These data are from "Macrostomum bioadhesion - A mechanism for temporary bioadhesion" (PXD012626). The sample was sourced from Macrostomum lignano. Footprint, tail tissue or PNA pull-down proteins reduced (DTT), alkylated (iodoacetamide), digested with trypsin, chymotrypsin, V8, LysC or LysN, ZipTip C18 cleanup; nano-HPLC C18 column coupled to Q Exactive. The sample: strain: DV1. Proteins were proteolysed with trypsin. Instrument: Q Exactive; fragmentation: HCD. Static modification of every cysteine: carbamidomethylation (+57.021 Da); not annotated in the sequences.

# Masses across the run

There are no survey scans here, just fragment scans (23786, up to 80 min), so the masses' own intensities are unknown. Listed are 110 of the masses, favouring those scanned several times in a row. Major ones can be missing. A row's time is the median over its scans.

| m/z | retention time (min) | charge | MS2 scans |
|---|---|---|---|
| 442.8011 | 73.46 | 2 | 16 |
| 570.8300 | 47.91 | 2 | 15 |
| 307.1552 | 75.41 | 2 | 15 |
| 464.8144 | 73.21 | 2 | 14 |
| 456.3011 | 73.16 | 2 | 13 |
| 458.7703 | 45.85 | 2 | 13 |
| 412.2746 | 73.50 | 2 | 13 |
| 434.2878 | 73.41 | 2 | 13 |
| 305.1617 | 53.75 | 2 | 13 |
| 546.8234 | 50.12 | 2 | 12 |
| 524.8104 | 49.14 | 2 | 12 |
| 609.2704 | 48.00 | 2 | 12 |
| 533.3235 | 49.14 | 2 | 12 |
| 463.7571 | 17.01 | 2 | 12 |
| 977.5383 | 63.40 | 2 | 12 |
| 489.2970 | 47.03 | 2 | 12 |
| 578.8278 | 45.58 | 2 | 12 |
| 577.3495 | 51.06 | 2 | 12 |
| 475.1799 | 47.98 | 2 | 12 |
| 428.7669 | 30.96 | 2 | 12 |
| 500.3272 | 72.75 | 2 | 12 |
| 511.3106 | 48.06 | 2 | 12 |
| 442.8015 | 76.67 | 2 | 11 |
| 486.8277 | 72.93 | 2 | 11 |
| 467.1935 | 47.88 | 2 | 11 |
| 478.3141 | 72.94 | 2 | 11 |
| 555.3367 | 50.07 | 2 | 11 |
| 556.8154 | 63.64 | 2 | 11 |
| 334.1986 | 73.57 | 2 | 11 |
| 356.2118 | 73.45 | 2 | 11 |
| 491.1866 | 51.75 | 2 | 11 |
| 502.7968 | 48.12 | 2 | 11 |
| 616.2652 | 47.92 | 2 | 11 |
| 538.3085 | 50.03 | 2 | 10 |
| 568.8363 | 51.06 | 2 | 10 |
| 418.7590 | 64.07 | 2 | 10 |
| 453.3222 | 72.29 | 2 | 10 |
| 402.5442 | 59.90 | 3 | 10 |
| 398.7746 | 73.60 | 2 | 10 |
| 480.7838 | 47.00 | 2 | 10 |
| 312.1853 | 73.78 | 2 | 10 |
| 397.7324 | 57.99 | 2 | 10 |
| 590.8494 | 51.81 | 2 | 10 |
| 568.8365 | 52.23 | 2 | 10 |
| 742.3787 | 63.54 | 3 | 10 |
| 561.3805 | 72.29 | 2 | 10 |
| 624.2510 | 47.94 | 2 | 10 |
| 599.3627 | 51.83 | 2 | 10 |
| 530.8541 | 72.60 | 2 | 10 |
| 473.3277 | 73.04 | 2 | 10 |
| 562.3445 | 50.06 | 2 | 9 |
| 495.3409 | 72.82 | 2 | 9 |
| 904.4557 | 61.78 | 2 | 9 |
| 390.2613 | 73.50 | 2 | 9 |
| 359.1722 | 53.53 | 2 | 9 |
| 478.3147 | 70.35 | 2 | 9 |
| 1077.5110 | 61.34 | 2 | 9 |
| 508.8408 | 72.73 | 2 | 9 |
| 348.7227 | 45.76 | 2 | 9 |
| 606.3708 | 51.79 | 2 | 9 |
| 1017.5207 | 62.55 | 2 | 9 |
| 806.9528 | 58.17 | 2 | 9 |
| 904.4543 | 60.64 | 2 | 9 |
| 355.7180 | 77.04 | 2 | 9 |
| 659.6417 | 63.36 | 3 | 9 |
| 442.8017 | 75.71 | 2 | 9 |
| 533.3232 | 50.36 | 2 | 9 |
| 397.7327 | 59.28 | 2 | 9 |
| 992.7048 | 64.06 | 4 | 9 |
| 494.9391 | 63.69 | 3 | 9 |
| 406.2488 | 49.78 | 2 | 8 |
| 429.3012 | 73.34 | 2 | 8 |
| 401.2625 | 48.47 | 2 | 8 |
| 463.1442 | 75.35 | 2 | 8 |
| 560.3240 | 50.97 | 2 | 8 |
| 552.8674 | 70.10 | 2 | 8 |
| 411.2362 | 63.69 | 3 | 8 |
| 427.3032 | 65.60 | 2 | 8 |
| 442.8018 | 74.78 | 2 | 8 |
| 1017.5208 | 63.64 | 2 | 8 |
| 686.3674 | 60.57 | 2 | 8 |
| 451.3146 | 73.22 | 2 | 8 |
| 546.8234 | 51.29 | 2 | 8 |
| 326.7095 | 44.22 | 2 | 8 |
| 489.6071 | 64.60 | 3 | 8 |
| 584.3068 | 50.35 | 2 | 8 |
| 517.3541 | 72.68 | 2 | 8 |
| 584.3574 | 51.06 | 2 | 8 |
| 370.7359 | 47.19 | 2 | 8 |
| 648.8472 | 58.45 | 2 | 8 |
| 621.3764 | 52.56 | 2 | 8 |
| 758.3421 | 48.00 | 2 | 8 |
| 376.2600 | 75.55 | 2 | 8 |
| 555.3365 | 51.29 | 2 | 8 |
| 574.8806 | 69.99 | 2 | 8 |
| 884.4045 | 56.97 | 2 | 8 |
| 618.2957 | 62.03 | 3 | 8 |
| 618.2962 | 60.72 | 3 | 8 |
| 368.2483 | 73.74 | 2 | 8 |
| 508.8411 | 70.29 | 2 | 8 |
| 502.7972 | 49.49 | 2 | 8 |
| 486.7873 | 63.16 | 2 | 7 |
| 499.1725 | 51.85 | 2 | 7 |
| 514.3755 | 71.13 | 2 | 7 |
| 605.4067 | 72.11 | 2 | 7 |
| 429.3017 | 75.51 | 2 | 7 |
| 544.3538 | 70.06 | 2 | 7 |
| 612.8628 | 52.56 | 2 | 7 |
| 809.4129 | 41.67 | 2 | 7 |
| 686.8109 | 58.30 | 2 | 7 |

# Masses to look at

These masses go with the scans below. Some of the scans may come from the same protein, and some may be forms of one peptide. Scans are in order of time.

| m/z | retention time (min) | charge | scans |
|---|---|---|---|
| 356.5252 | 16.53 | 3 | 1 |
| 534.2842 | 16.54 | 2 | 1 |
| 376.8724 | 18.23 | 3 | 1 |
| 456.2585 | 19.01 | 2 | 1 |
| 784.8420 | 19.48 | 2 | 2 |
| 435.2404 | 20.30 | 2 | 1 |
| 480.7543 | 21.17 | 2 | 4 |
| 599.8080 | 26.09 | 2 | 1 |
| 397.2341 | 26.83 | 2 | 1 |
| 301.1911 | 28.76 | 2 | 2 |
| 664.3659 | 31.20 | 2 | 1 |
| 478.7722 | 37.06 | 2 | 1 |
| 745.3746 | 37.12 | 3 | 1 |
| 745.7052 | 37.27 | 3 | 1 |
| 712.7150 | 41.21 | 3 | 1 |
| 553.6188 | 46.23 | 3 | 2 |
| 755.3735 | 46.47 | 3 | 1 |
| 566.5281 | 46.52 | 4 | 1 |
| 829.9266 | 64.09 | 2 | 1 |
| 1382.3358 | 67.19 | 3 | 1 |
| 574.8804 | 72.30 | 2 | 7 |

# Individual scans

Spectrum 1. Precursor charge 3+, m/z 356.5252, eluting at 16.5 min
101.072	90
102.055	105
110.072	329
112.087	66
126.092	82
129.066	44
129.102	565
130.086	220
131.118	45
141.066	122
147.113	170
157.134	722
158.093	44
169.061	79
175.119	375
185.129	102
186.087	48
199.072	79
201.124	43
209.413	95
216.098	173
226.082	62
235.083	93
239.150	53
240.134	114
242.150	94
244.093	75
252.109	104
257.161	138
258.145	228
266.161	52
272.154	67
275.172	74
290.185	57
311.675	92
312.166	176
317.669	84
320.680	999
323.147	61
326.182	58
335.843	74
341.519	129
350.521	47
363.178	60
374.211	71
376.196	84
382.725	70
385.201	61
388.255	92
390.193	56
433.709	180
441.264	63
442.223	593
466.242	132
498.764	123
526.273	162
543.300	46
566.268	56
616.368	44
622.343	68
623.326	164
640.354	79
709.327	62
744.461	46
Fragment matches: y1 = 175.119 | y4 = 543.300 | y4^2 = 272.154 | y5 = 640.354 | y5^2 = 320.680 | y6^2 = 385.201 | y7^2 = 442.223 | y8^2 = 498.764 | b2 = 185.129 | y1-NH3 = 158.093 | y4-NH3 = 526.273 | y5-H2O = 622.343 | y5-NH3 = 623.326 | y5-H2O^2 = 311.675 | y5-NH3^2 = 312.166 | y6-H2O^2 = 376.196 | y7-NH3^2 = 433.709 | a2 = 157.134 | parent-H2O^3 = 350.521 | internal NE-CO = 216.098 | internal NE-H2O = 226.082 | internal NE = 244.093 | internal PPRD = 466.242 | E immonium = 102.055 | R-NH3 immonium = 112.087
Proposed peptide: ALNEPPRDR
Confidence in the match: 0.99
Also possible: none
Source protein: Large ribosomal subunit protein uL11 (A0A1I8JS00)
Probable co-eluting peptide: ANHKDLLQK, charge 3, m/z 356.21; its peaks: y1 = 147.113 | b2 = 186.087 | y2 = 275.172 | b3 = 323.147 | y3 = 388.255 | b5 = 566.268 | y5 = 616.368 | y6 = 744.461

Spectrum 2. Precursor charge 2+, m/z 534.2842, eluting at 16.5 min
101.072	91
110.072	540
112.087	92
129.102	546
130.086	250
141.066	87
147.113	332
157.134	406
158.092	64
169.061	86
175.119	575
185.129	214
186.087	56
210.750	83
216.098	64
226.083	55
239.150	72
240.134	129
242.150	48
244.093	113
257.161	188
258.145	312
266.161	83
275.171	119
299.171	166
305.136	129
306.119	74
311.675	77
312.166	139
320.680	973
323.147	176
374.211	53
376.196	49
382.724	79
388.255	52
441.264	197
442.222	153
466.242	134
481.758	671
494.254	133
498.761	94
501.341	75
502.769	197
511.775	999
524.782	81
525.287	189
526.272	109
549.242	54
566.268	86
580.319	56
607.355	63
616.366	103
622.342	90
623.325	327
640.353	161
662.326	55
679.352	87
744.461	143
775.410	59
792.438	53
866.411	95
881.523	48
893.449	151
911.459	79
Same neutral mass as scan 1, in a different charge state and at about the same time. Recurring here: that scan's b2, y1, y5, y5^2, y7^2 and y8^2.
Fragment matches: y1 = 175.119 | y5 = 640.353 | y5^2 = 320.680 | y7^2 = 442.222 | y8^2 = 498.761 | b2 = 185.129 | b3 = 299.171 | b8 = 893.449 | y1-NH3 = 158.092 | y4-H2O = 525.287 | y4-NH3 = 526.272 | y5-H2O = 622.342 | y5-NH3 = 623.325 | y5-H2O^2 = 311.675 | y5-NH3^2 = 312.166 | y6-H2O^2 = 376.196 | y7-NH3 = 866.411 | a2 = 157.134 | internal PPRD = 466.242 | R-NH3 immonium = 112.087
Proposed peptide: ALNEPPRDR
Confidence in the match: 0.98
Also possible: none
Source protein: Large ribosomal subunit protein uL11 (A0A1I8JS00)
Probable co-eluting peptide: ANHKDLLQK, charge 2, m/z 533.81; its peaks: y1 = 147.113 | b2 = 186.087 | y2 = 275.171 | b3 = 323.147 | y3 = 388.255 | y4 = 501.341 | b5 = 566.268 | y5 = 616.366 | b6 = 679.352 | y6 = 744.461 | b7 = 792.438 | y7 = 881.523

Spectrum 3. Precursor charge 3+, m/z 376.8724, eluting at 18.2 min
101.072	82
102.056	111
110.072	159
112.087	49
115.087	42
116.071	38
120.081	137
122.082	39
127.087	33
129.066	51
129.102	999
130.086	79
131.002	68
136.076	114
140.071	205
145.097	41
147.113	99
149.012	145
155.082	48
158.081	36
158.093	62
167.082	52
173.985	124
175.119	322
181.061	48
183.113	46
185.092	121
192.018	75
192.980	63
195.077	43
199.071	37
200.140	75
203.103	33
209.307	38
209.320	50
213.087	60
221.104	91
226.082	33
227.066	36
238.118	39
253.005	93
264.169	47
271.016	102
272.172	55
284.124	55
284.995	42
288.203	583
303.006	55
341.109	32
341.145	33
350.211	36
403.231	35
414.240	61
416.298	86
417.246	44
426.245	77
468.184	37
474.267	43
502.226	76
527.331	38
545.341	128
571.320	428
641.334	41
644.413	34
Fragment matches: y1 = 175.119 | y2 = 288.203 | y3 = 403.231 | y4 = 474.267 | y5 = 571.320 | y6^2 = 350.211 | y8^2 = 414.240 | y1-NH3 = 158.093 | b2-H2O = 213.087 | b3-H2O = 284.124 | b4-H2O = 341.145 | a1 = 102.056 | a2 = 203.103 | R-NH3 immonium = 112.087
Proposed peptide: ETAGAKPADLR
Confidence in the match: 0.99
Also possible: none
Source protein: MI domain-containing protein (A0A1I8G6S7)

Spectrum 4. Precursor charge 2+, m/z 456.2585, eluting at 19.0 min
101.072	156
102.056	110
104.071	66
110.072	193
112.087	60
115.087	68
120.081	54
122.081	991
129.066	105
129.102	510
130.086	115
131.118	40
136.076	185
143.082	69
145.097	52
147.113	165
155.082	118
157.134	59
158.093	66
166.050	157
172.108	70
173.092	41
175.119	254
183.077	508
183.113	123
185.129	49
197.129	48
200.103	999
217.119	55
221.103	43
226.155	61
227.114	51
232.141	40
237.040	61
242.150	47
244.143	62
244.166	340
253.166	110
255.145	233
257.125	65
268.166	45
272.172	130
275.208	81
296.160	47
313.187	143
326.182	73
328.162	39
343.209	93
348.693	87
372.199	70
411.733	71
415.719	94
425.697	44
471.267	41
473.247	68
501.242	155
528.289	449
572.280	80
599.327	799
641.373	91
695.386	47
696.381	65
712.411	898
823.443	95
Fragment matches: y1 = 175.119 | y2 = 272.172 | y3 = 343.209 | y4 = 471.267 | y5 = 528.289 | y6 = 599.327 | y7 = 712.411 | b2 = 200.103 | b3 = 313.187 | y1-NH3 = 158.093 | y2-NH3 = 255.145 | y3-NH3 = 326.182 | y7-NH3 = 695.386 | y8-NH3 = 823.443 | b2-NH3 = 183.077 | b3-NH3 = 296.160 | a2 = 172.108 | internal AG = 129.066 | internal LA-CO = 157.134 | internal LA = 185.129 | internal QL = 242.150 | internal AGQ = 257.125 | internal AGQA = 328.162 | Q immonium = 101.072 | R-NH3 immonium = 112.087
Proposed peptide: AQLAGQAPR
Confidence in the match: 0.99
Also possible: none
Source protein: MI domain-containing protein (A0A1I8G6S7)

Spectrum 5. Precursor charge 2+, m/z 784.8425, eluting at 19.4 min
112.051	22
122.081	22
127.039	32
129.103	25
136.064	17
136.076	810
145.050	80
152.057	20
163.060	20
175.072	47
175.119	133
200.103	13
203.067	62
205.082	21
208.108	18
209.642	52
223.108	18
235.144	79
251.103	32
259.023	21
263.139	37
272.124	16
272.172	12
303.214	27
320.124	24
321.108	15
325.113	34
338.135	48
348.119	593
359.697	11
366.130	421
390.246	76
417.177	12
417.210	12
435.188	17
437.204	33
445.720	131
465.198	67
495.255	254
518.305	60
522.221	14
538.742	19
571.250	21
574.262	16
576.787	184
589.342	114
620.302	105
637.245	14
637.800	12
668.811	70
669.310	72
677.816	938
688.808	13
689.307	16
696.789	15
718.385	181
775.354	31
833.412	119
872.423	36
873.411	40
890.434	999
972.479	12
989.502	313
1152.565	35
Fragment matches: none made
Proposed peptide: unassigned

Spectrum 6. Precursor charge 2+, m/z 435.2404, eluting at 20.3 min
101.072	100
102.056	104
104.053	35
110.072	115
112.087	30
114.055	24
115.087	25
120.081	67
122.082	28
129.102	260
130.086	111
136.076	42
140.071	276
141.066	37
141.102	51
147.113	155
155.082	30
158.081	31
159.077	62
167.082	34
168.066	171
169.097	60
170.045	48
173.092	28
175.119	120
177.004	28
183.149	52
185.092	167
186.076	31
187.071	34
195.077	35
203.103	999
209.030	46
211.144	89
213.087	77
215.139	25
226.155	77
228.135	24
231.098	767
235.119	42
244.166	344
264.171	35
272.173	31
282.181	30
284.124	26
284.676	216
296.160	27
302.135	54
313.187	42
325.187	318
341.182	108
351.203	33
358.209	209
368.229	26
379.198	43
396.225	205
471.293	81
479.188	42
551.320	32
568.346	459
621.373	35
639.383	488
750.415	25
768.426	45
Fragment matches: none made
Proposed peptide: unknown

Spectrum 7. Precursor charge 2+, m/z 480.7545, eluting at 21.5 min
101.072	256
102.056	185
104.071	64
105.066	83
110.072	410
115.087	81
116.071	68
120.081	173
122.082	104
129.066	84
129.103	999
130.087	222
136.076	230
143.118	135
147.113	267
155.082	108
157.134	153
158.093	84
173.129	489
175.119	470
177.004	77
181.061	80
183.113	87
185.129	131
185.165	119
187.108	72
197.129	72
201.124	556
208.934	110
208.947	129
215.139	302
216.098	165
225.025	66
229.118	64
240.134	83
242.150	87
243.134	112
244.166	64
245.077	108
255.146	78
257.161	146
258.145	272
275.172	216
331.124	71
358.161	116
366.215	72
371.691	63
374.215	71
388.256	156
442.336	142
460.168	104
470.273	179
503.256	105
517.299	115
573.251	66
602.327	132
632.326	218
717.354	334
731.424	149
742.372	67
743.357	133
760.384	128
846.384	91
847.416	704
Fragment matches: y1 = 147.113 | y2 = 275.172 | y3 = 388.256 | y4 = 517.299 | y5 = 632.326 | y6 = 760.384 | y7 = 847.416 | b2 = 201.124 | b5 = 573.251 | y1-H2O = 129.103 | y1-NH3 = 130.087 | y2-H2O = 257.161 | y2-NH3 = 258.145 | y6-H2O = 742.372 | y6-NH3 = 743.357 | y6-H2O^2 = 371.691 | b2-H2O = 183.113 | a2 = 173.129 | internal SQD = 331.124 | internal DEL = 358.161 | internal SQDE = 460.168 | Q immonium = 101.072 | E immonium = 102.056
Proposed peptide: ISQDELQK
Confidence in the match: 0.99
Also possible: none
Source protein: Reticulocalbin-3 (A0A1I8GET2)

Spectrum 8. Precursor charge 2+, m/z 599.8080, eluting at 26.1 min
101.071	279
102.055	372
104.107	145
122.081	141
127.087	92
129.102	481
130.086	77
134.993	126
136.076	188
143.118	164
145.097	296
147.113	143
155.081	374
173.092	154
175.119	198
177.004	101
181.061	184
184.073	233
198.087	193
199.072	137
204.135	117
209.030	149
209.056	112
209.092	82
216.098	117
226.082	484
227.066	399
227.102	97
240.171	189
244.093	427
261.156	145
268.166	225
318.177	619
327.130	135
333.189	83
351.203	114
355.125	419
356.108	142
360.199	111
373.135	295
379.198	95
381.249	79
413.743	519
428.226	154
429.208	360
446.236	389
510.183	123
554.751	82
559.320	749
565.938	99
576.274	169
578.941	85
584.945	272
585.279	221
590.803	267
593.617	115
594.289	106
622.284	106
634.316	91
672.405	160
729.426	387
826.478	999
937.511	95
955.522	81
Fragment matches: y1 = 147.113 | y2 = 204.135 | y3 = 261.156 | y4 = 318.177 | y5 = 446.236 | y6 = 559.320 | y7 = 672.405 | y8 = 729.426 | y9 = 826.478 | y9^2 = 413.743 | y10 = 955.522 | b2 = 244.093 | b3 = 373.135 | y1-H2O = 129.102 | y1-NH3 = 130.086 | y5-NH3 = 429.208 | y10-H2O = 937.511 | b2-H2O = 226.082 | b2-NH3 = 227.066 | b3-H2O = 355.125 | b3-NH3 = 356.108 | b5-NH3 = 510.183 | b6-H2O = 622.284 | a1 = 101.071 | a2 = 216.098 | parent-H2O^2 = 590.803 | internal PG-CO = 127.087 | internal PG = 155.081 | internal EP-H2O = 209.092 | internal EP = 227.102 | internal PGI = 268.166 | internal PGII = 381.249 | E immonium = 102.055
Proposed peptide: QDEPGIIQGGGK
Confidence in the match: 0.99
Also possible: none
Source protein: DUF3456 domain-containing protein (A0A1I8JMN8)

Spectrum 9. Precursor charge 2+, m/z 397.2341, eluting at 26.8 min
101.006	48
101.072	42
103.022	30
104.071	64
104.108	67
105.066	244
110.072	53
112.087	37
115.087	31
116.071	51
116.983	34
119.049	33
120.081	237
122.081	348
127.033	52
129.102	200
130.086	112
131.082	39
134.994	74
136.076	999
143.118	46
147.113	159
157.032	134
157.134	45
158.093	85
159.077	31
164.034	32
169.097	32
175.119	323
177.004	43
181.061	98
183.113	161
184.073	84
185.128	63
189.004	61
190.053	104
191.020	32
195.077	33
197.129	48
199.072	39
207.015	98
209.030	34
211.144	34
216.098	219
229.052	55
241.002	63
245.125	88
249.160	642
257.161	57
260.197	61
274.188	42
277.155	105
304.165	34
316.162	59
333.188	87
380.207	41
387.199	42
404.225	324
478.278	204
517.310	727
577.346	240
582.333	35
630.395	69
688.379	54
Fragment matches: y1 = 175.119 | y3 = 333.188 | y4 = 404.225 | y5 = 517.310 | y6 = 630.395 | b2 = 277.155 | y1-NH3 = 158.093 | y2-NH3 = 245.125 | y3-NH3 = 316.162 | y4-NH3 = 387.199 | a2 = 249.160 | internal AS-CO = 131.082 | internal IA-CO = 157.134 | internal AS = 159.077 | internal IA = 185.128 | R-NH3 immonium = 112.087 | Y immonium = 136.076
Proposed peptide: YIIAASR
Confidence in the match: 0.70
Also possible: YLLAASR (0.20)
Leucine and isoleucine cannot be told apart here.
Source protein: Fibronectin type-III domain-containing protein (BOX15_Mlig022760g1, A0A267EGR8)

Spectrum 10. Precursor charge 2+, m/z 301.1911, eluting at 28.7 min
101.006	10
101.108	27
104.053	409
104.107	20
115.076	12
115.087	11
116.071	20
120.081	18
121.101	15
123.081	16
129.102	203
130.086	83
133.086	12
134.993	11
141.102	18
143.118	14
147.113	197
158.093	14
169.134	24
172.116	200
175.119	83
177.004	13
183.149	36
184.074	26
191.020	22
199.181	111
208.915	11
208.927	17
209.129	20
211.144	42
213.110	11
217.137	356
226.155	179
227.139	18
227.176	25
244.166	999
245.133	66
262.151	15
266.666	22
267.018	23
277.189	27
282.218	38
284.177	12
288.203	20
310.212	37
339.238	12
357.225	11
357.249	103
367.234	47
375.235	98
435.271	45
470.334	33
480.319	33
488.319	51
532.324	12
Fragment matches: none made
Proposed peptide: no confident match

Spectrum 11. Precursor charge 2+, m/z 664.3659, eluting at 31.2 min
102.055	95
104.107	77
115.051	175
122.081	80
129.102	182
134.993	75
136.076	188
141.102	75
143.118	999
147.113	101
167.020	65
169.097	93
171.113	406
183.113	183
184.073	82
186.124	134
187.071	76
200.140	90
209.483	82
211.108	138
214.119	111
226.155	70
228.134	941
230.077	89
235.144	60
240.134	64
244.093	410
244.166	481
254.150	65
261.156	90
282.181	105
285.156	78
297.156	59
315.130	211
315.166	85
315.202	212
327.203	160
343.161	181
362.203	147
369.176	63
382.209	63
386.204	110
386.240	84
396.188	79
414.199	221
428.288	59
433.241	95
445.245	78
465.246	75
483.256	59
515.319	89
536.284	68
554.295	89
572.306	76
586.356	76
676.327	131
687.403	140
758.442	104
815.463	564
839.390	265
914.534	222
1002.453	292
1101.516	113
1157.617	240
Fragment matches: y1 = 147.113 | y2 = 244.166 | y3 = 315.202 | y4 = 428.288 | y5 = 515.319 | y6 = 586.356 | y7 = 687.403 | y8 = 758.442 | y9 = 815.463 | y10 = 914.534 | y13 = 1157.617 | b2 = 171.113 | b3 = 228.134 | b4 = 285.156 | b5 = 414.199 | y1-H2O = 129.102 | y2-H2O = 226.155 | b5-H2O = 396.188 | a2 = 143.118 | a3 = 200.140 | a5 = 386.204 | internal GG = 115.051 | internal AP-CO = 141.102 | internal AP = 169.097 | internal GE = 187.071 | internal VGG = 214.119 | internal GGE = 244.093 | internal LAP = 282.181 | internal VGGE = 343.161 | E immonium = 102.055
Proposed peptide: AVGGEVGATASLAPK
Confidence in the match: 0.99
Also possible: none
Source protein: Large ribosomal subunit protein uL11 (A0A1I8JS00)
Probable co-eluting peptide: INVYYNEATGGK, charge 2, m/z 664.83; its peaks: y3 = 261.156 | b3 = 327.203 | y4 = 362.203 | y5 = 433.241 | y7 = 676.327 | y8 = 839.390 | y9 = 1002.453 | y10 = 1101.516

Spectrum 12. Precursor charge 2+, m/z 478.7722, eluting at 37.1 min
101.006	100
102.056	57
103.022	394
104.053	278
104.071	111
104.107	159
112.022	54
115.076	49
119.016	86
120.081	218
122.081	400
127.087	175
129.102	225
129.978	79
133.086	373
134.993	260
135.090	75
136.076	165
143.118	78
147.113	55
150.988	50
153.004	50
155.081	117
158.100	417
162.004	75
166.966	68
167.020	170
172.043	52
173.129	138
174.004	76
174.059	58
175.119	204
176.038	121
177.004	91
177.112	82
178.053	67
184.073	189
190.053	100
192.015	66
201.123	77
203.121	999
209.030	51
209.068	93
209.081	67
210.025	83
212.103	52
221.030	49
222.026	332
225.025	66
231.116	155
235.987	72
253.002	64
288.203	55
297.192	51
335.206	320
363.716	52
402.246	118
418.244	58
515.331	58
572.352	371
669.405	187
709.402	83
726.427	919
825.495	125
Fragment matches: y1 = 175.119 | y2 = 288.203 | y3 = 402.246 | y4 = 515.331 | y5 = 572.352 | y6 = 669.405 | y6^2 = 335.206 | y7 = 726.427 | y7^2 = 363.716 | y8 = 825.495 | b2 = 231.116 | y7-NH3 = 709.402 | a2 = 203.121 | internal GPG = 212.103 | M immonium = 104.053
Proposed peptide: MVGPGLNLR
Confidence in the match: 0.99
Also possible: none
Source protein: DUF3456 domain-containing protein (A0A1I8JMN8)

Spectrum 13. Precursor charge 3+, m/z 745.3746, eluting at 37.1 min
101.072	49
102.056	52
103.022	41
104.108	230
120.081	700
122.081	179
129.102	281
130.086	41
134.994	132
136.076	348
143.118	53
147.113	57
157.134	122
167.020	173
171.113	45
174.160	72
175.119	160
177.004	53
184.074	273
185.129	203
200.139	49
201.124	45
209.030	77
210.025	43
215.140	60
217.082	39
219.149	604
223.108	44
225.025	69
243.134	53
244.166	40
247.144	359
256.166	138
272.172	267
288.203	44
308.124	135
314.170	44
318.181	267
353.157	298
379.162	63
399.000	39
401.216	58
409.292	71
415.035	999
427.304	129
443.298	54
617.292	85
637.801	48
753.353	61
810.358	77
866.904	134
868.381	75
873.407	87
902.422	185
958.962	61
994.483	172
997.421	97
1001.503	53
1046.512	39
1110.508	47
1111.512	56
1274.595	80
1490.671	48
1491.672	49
Fragment matches: y1 = 175.119 | y2 = 272.172 | y3 = 401.216 | y5 = 617.292 | y7 = 873.407 | y8 = 1001.503 | y11 = 1274.595 | y11^2 = 637.801 | y13 = 1490.671 | y14^2 = 810.358 | y15^2 = 866.904 | y16^2 = 902.422 | y17^2 = 958.962 | y18^2 = 994.483 | b2 = 247.144 | b3 = 318.181 | a2 = 219.149 | internal ALA = 256.166 | internal ALE = 314.170 | Q immonium = 101.072 | E immonium = 102.056 | F immonium = 120.081 | y13 13C = 1491.672
Proposed peptide: FVALALESEGSEKQQSEEPR
Confidence in the match: 0.90
Also possible: none
Source protein: Pacifastin domain-containing protein (BOX15_Mlig003398g1, A0A267F8N7)
Probable co-eluting peptide: SGYALEDSSGFAER, charge 2, m/z 744.84; its peaks: b3 = 308.124 | b4 = 379.162 | y7 = 753.353 | y8 = 868.381 | y9 = 997.421 | y10 = 1110.508

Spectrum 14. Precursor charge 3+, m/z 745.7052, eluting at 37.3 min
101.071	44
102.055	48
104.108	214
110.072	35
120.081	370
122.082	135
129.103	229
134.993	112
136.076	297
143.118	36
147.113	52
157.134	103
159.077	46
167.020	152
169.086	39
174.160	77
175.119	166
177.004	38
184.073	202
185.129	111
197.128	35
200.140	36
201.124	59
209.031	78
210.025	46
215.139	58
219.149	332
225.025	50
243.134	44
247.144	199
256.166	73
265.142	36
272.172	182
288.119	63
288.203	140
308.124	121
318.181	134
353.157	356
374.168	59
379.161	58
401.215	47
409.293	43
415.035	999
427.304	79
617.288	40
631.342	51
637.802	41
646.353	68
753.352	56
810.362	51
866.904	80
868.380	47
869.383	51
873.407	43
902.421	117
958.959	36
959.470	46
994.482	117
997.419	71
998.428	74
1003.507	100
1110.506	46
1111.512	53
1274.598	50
Fragment matches: y1 = 175.119 | y2 = 272.172 | y3 = 401.215 | y5 = 617.288 | y7 = 873.407 | y11 = 1274.598 | y11^2 = 637.802 | y14^2 = 810.362 | y15^2 = 866.904 | y16^2 = 902.421 | y17^2 = 958.959 | y18^2 = 994.482 | b2 = 247.144 | b3 = 318.181 | a2 = 219.149 | internal ALA = 256.166 | Q immonium = 101.071 | E immonium = 102.055 | F immonium = 120.081
Proposed peptide: FVALALESEGSEKQQSEEPR as its M+1 isotope
Confidence in the match: 0.99
Also possible: none
Source protein: Pacifastin domain-containing protein (BOX15_Mlig003398g1, A0A267F8N7)

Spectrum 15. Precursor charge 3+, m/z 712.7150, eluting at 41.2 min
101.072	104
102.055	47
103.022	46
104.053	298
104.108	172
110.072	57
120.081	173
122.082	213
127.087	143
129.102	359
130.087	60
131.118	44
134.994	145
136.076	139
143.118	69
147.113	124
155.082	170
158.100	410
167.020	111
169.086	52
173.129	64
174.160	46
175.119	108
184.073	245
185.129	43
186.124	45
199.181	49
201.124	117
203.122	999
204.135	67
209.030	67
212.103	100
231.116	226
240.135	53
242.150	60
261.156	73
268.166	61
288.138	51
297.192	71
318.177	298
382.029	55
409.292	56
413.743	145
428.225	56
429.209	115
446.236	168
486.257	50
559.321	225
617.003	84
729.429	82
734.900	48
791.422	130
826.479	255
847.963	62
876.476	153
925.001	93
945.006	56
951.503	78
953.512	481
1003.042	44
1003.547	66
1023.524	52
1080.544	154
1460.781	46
Against scan 8, this peptide measures about 937.52 Da heavier. Recurring here: scan 8's y2, y3, y4, y5, y6, y8, y9 and y9^2.
Fragment matches: y1 = 147.113 | y2 = 204.135 | y3 = 261.156 | y4 = 318.177 | y5 = 446.236 | y6 = 559.321 | y8 = 729.429 | y9 = 826.479 | y9^2 = 413.743 | y15^2 = 791.422 | y16^2 = 847.963 | y17^2 = 876.476 | y18^2 = 925.001 | y18^3 = 617.003 | y19^2 = 953.512 | y20^2 = 1003.042 | b2 = 231.116 | b3 = 288.138 | y1-H2O = 129.102 | y1-NH3 = 130.087 | y2-H2O = 186.124 | y5-NH3 = 429.209 | y19-NH3^2 = 945.006 | a2 = 203.122 | internal GP-CO = 127.087 | internal GP = 155.082 | internal GPG = 212.103 | internal IQ = 242.150 | internal PGL = 268.166 | Q immonium = 101.072 | E immonium = 102.055 | M immonium = 104.053 | y20^2 13C = 1003.547
Proposed peptide: MVGPGLNLRQDEPGIIQGGGK
Confidence in the match: 0.99
Also possible: none
Source protein: DUF3456 domain-containing protein (A0A1I8JMN8)

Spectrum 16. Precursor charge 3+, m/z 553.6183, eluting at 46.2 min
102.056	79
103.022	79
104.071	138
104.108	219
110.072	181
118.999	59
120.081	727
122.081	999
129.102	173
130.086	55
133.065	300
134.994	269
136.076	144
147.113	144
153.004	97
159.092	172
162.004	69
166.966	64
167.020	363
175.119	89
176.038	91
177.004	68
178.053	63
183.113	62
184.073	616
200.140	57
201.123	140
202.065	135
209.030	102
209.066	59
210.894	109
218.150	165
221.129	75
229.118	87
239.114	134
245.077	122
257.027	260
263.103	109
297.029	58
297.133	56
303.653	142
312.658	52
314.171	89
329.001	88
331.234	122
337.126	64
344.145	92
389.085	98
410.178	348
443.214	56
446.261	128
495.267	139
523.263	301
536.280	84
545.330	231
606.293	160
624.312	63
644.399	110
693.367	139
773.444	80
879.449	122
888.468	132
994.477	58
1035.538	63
Fragment matches: y1 = 147.113 | y2 = 218.150 | y3 = 331.234 | y4 = 446.261 | y5 = 545.330 | y6 = 644.399 | y7 = 773.444 | y8 = 888.468 | y9 = 1035.538 | b2 = 239.114 | b4 = 410.178 | b5 = 523.263 | b6 = 624.312 | b6^2 = 312.658 | y1-H2O = 129.102 | y1-NH3 = 130.086 | y2-H2O = 200.140 | y2-NH3 = 201.123 | b6-H2O^2 = 303.653 | a5 = 495.267 | internal VVD = 314.171 | internal DEV = 344.145 | internal DEVV = 443.214 | E immonium = 102.056 | H immonium = 110.072 | F immonium = 120.081
Proposed peptide: HTGNITFDEVVDIAK
Confidence in the match: 0.99
Also possible: none
Source protein: Large ribosomal subunit protein uL11 (A0A1I8JS00)

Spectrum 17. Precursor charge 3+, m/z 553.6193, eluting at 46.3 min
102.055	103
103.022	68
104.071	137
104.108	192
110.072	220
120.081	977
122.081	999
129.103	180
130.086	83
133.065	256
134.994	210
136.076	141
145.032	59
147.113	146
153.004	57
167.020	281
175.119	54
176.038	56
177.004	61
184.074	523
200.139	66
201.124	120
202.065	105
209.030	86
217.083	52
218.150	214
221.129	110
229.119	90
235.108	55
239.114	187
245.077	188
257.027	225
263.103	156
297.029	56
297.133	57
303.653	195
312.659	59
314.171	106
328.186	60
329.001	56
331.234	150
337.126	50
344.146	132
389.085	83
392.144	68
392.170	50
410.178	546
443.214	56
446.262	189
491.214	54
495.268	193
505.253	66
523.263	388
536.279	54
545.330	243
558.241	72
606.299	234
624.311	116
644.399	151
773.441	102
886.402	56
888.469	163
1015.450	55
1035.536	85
Same precursor as scan 16 and at about the same time. Shared peaks include that scan's y2, y3, y4, y5, y6, y7, y8 and y9.
Fragment matches: y1 = 147.113 | y2 = 218.150 | y3 = 331.234 | y4 = 446.262 | y5 = 545.330 | y6 = 644.399 | y7 = 773.441 | y8 = 888.469 | y9 = 1035.536 | b2 = 239.114 | b4 = 410.178 | b5 = 523.263 | b6 = 624.311 | b6^2 = 312.659 | b8 = 886.402 | b9 = 1015.450 | y1-H2O = 129.103 | y1-NH3 = 130.086 | y2-H2O = 200.139 | y2-NH3 = 201.124 | b4-H2O = 392.170 | b5-H2O = 505.253 | b6-H2O = 606.299 | b6-H2O^2 = 303.653 | a5 = 495.268 | internal DE-CO = 217.083 | internal EV = 229.119 | internal FD-CO = 235.108 | internal DE = 245.077 | internal FD = 263.103 | internal VVD = 314.171 | internal EVV = 328.186 | internal DEV = 344.146 | internal FDE = 392.144 | internal DEVV = 443.214 | internal FDEV = 491.214 | E immonium = 102.055 | H immonium = 110.072 | F immonium = 120.081
Proposed peptide: HTGNITFDEVVDIAK
Confidence in the match: 0.99
Also possible: none
Source protein: Large ribosomal subunit protein uL11 (A0A1I8JS00)

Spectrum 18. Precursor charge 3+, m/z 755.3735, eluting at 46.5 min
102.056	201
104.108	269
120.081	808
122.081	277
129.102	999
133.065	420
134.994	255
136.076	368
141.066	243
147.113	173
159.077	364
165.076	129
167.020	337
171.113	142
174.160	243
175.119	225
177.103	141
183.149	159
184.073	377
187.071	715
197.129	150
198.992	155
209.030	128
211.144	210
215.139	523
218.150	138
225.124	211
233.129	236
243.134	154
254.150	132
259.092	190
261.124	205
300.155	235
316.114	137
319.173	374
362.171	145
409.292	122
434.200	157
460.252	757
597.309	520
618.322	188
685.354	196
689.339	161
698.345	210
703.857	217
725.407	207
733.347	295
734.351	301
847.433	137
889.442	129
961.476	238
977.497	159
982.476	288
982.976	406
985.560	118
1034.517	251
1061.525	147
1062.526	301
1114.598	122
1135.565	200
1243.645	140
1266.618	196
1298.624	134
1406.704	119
Fragment matches: y1 = 175.119 | y4 = 460.252 | y5 = 597.309 | y6 = 725.407 | y8 = 985.560 | y9 = 1114.598 | y10 = 1243.645 | y11 = 1406.704 | y11^2 = 703.857 | y14^2 = 889.442 | y16^2 = 982.476 | b2 = 187.071 | b3 = 300.155 | a2 = 159.077 | internal GEE = 316.114 | E immonium = 102.056 | F immonium = 120.081 | Y immonium = 136.076 | y16^2 13C = 982.976
Proposed peptide: GEIGEEELYEEFLKHPTSR as its M+1 isotope
Confidence in the match: 0.99
Also possible: none
Source protein: DUF3456 domain-containing protein (A0A1I8JMN8)

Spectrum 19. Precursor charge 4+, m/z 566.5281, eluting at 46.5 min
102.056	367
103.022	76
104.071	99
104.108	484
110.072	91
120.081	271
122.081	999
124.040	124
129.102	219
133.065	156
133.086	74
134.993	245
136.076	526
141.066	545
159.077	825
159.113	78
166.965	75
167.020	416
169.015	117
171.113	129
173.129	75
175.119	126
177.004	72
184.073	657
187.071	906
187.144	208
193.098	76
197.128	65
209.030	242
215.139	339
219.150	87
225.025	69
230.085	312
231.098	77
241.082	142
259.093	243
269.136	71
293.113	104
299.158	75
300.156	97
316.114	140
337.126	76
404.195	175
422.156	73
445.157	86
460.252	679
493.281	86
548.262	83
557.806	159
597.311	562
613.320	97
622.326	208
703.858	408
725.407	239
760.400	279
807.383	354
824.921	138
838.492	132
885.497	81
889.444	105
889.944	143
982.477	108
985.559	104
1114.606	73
Fragment matches: y1 = 175.119 | y4 = 460.252 | y5 = 597.311 | y5^2 = 299.158 | y6 = 725.407 | y7 = 838.492 | y8 = 985.559 | y8^2 = 493.281 | y9 = 1114.606 | y9^2 = 557.806 | y10^2 = 622.326 | y11^2 = 703.858 | y12^2 = 760.400 | y13^2 = 824.921 | y14^2 = 889.444 | y16^2 = 982.477 | b2 = 187.071 | b3 = 300.156 | y10-H2O^2 = 613.320 | a2 = 159.077 | internal IG = 171.113 | internal EE-CO = 231.098 | internal EE-H2O = 241.082 | internal EE = 259.093 | internal YE = 293.113 | internal GEE = 316.114 | internal YEE = 422.156 | internal GEEE = 445.157 | E immonium = 102.056 | H immonium = 110.072 | F immonium = 120.081 | Y immonium = 136.076 | y14^2 13C = 889.944
Proposed peptide: GEIGEEELYEEFLKHPTSR
Confidence in the match: 0.99
Also possible: none
Source protein: DUF3456 domain-containing protein (A0A1I8JMN8)

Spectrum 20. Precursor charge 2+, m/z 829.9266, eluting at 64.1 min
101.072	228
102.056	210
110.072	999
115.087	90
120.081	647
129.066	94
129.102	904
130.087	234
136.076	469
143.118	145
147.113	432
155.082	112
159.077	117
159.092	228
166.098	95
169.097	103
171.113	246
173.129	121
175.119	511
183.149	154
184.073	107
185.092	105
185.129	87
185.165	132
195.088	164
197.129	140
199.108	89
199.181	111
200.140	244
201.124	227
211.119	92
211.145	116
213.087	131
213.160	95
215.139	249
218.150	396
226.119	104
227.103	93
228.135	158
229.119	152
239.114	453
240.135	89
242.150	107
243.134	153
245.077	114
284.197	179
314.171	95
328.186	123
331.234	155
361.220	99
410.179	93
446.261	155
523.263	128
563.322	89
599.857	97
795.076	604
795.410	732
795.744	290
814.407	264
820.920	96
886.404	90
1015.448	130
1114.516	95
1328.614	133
Same neutral mass as scan 17, in a different charge state, but 18 min later. Recurring here: that scan's b4, b5, b8, b9, y1, y2, y3 and y4.
Fragment matches: y1 = 147.113 | y2 = 218.150 | y3 = 331.234 | y4 = 446.261 | b2 = 239.114 | b4 = 410.179 | b5 = 523.263 | b8 = 886.404 | b9 = 1015.448 | b10 = 1114.516 | b12 = 1328.614 | y1-H2O = 129.102 | y1-NH3 = 130.087 | y2-H2O = 200.140 | y2-NH3 = 201.124 | a2 = 211.119 | parent-H2O^2 = 820.920 | internal VVD = 314.171 | internal EVV = 328.186 | E immonium = 102.056 | H immonium = 110.072 | F immonium = 120.081
Proposed peptide: HTGNITFDEVVDIAK
Confidence in the match: 0.99
Also possible: none
Source protein: Large ribosomal subunit protein uL11 (A0A1I8JS00)

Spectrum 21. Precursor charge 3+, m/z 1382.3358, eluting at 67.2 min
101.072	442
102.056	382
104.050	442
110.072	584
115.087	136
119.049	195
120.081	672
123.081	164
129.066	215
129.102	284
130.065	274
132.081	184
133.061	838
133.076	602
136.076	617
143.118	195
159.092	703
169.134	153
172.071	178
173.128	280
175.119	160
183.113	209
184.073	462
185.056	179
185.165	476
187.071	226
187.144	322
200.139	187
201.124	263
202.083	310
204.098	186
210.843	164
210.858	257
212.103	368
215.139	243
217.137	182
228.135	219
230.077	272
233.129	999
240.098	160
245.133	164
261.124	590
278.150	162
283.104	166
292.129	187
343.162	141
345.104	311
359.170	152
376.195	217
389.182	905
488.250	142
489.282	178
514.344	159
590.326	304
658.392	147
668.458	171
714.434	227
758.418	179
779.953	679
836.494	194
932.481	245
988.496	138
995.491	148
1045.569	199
Fragment matches: none made
Proposed peptide: none found

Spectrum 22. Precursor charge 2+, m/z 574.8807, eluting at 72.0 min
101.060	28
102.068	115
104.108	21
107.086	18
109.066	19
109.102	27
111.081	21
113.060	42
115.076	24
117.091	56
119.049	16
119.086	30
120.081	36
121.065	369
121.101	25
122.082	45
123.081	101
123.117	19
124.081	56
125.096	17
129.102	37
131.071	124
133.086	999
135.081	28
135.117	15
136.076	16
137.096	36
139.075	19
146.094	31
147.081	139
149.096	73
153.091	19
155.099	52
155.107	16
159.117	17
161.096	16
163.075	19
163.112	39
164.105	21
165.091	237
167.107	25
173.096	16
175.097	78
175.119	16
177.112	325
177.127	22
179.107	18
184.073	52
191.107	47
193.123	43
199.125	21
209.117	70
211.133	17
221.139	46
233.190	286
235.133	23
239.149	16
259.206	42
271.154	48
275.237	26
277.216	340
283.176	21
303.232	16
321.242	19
Fragment matches: none made
Proposed peptide: no confident match

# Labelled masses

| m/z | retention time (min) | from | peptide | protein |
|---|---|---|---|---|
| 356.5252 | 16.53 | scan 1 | ALNEPPRDR | Large ribosomal subunit protein uL11 (A0A1I8JS00) |
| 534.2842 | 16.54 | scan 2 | ALNEPPRDR | Large ribosomal subunit protein uL11 (A0A1I8JS00) |
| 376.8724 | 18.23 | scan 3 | ETAGAKPADLR | MI domain-containing protein (A0A1I8G6S7) |
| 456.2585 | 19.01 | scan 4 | AQLAGQAPR | MI domain-containing protein (A0A1I8G6S7) |
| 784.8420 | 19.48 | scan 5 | unknown | - |
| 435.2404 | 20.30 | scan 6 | unknown | - |
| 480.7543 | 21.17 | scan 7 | ISQDELQK | Reticulocalbin-3 (A0A1I8GET2) |
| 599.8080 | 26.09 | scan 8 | QDEPGIIQGGGK | DUF3456 domain-containing protein (A0A1I8JMN8) |
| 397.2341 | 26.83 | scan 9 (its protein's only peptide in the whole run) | YIIAASR (I or L uncertain) | Fibronectin type-III domain-containing protein (A0A267EGR8) (rests on one peptide) |
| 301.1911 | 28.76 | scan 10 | unknown | - |
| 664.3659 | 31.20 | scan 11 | AVGGEVGATASLAPK | Large ribosomal subunit protein uL11 (A0A1I8JS00) |
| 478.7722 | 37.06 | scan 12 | MVGPGLNLR | DUF3456 domain-containing protein (A0A1I8JMN8) |
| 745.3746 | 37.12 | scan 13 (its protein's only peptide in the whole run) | FVALALESEGSEKQQSEEPR | Pacifastin domain-containing protein (A0A267F8N7) (rests on one peptide) |
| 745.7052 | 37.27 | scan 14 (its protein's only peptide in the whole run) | FVALALESEGSEKQQSEEPR as its M+1 isotope | Pacifastin domain-containing protein (A0A267F8N7) (rests on one peptide) |
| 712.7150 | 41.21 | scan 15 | MVGPGLNLRQDEPGIIQGGGK | DUF3456 domain-containing protein (A0A1I8JMN8) |
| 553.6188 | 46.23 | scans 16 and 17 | HTGNITFDEVVDIAK | Large ribosomal subunit protein uL11 (A0A1I8JS00) |
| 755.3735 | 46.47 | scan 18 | GEIGEEELYEEFLKHPTSR as its M+1 isotope | DUF3456 domain-containing protein (A0A1I8JMN8) |
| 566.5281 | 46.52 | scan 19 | GEIGEEELYEEFLKHPTSR | DUF3456 domain-containing protein (A0A1I8JMN8) |
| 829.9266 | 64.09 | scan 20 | HTGNITFDEVVDIAK | Large ribosomal subunit protein uL11 (A0A1I8JS00) |
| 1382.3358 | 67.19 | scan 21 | unknown | - |
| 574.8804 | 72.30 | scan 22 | probably an ethoxylated polymer, in a series 44.026 Da apart in neutral mass | - |

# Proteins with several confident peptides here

- Scans 1, 2, 11, 16, 17 and 20: 3 peptides of Large ribosomal subunit protein uL11 (A0A1I8JS00). These scans cover residues 185-199, 250-258 and 266-280 of its 330 residues.
- Scans 3 and 4: 2 peptides of MI domain-containing protein (A0A1I8G6S7). These scans cover residues 197-216 of its 1133 residues.
- Scans 8, 12, 15, 18 and 19: 4 peptides of DUF3456 domain-containing protein (A0A1I8JMN8). These scans cover residues 135-155 and 169-187 of its 219 residues.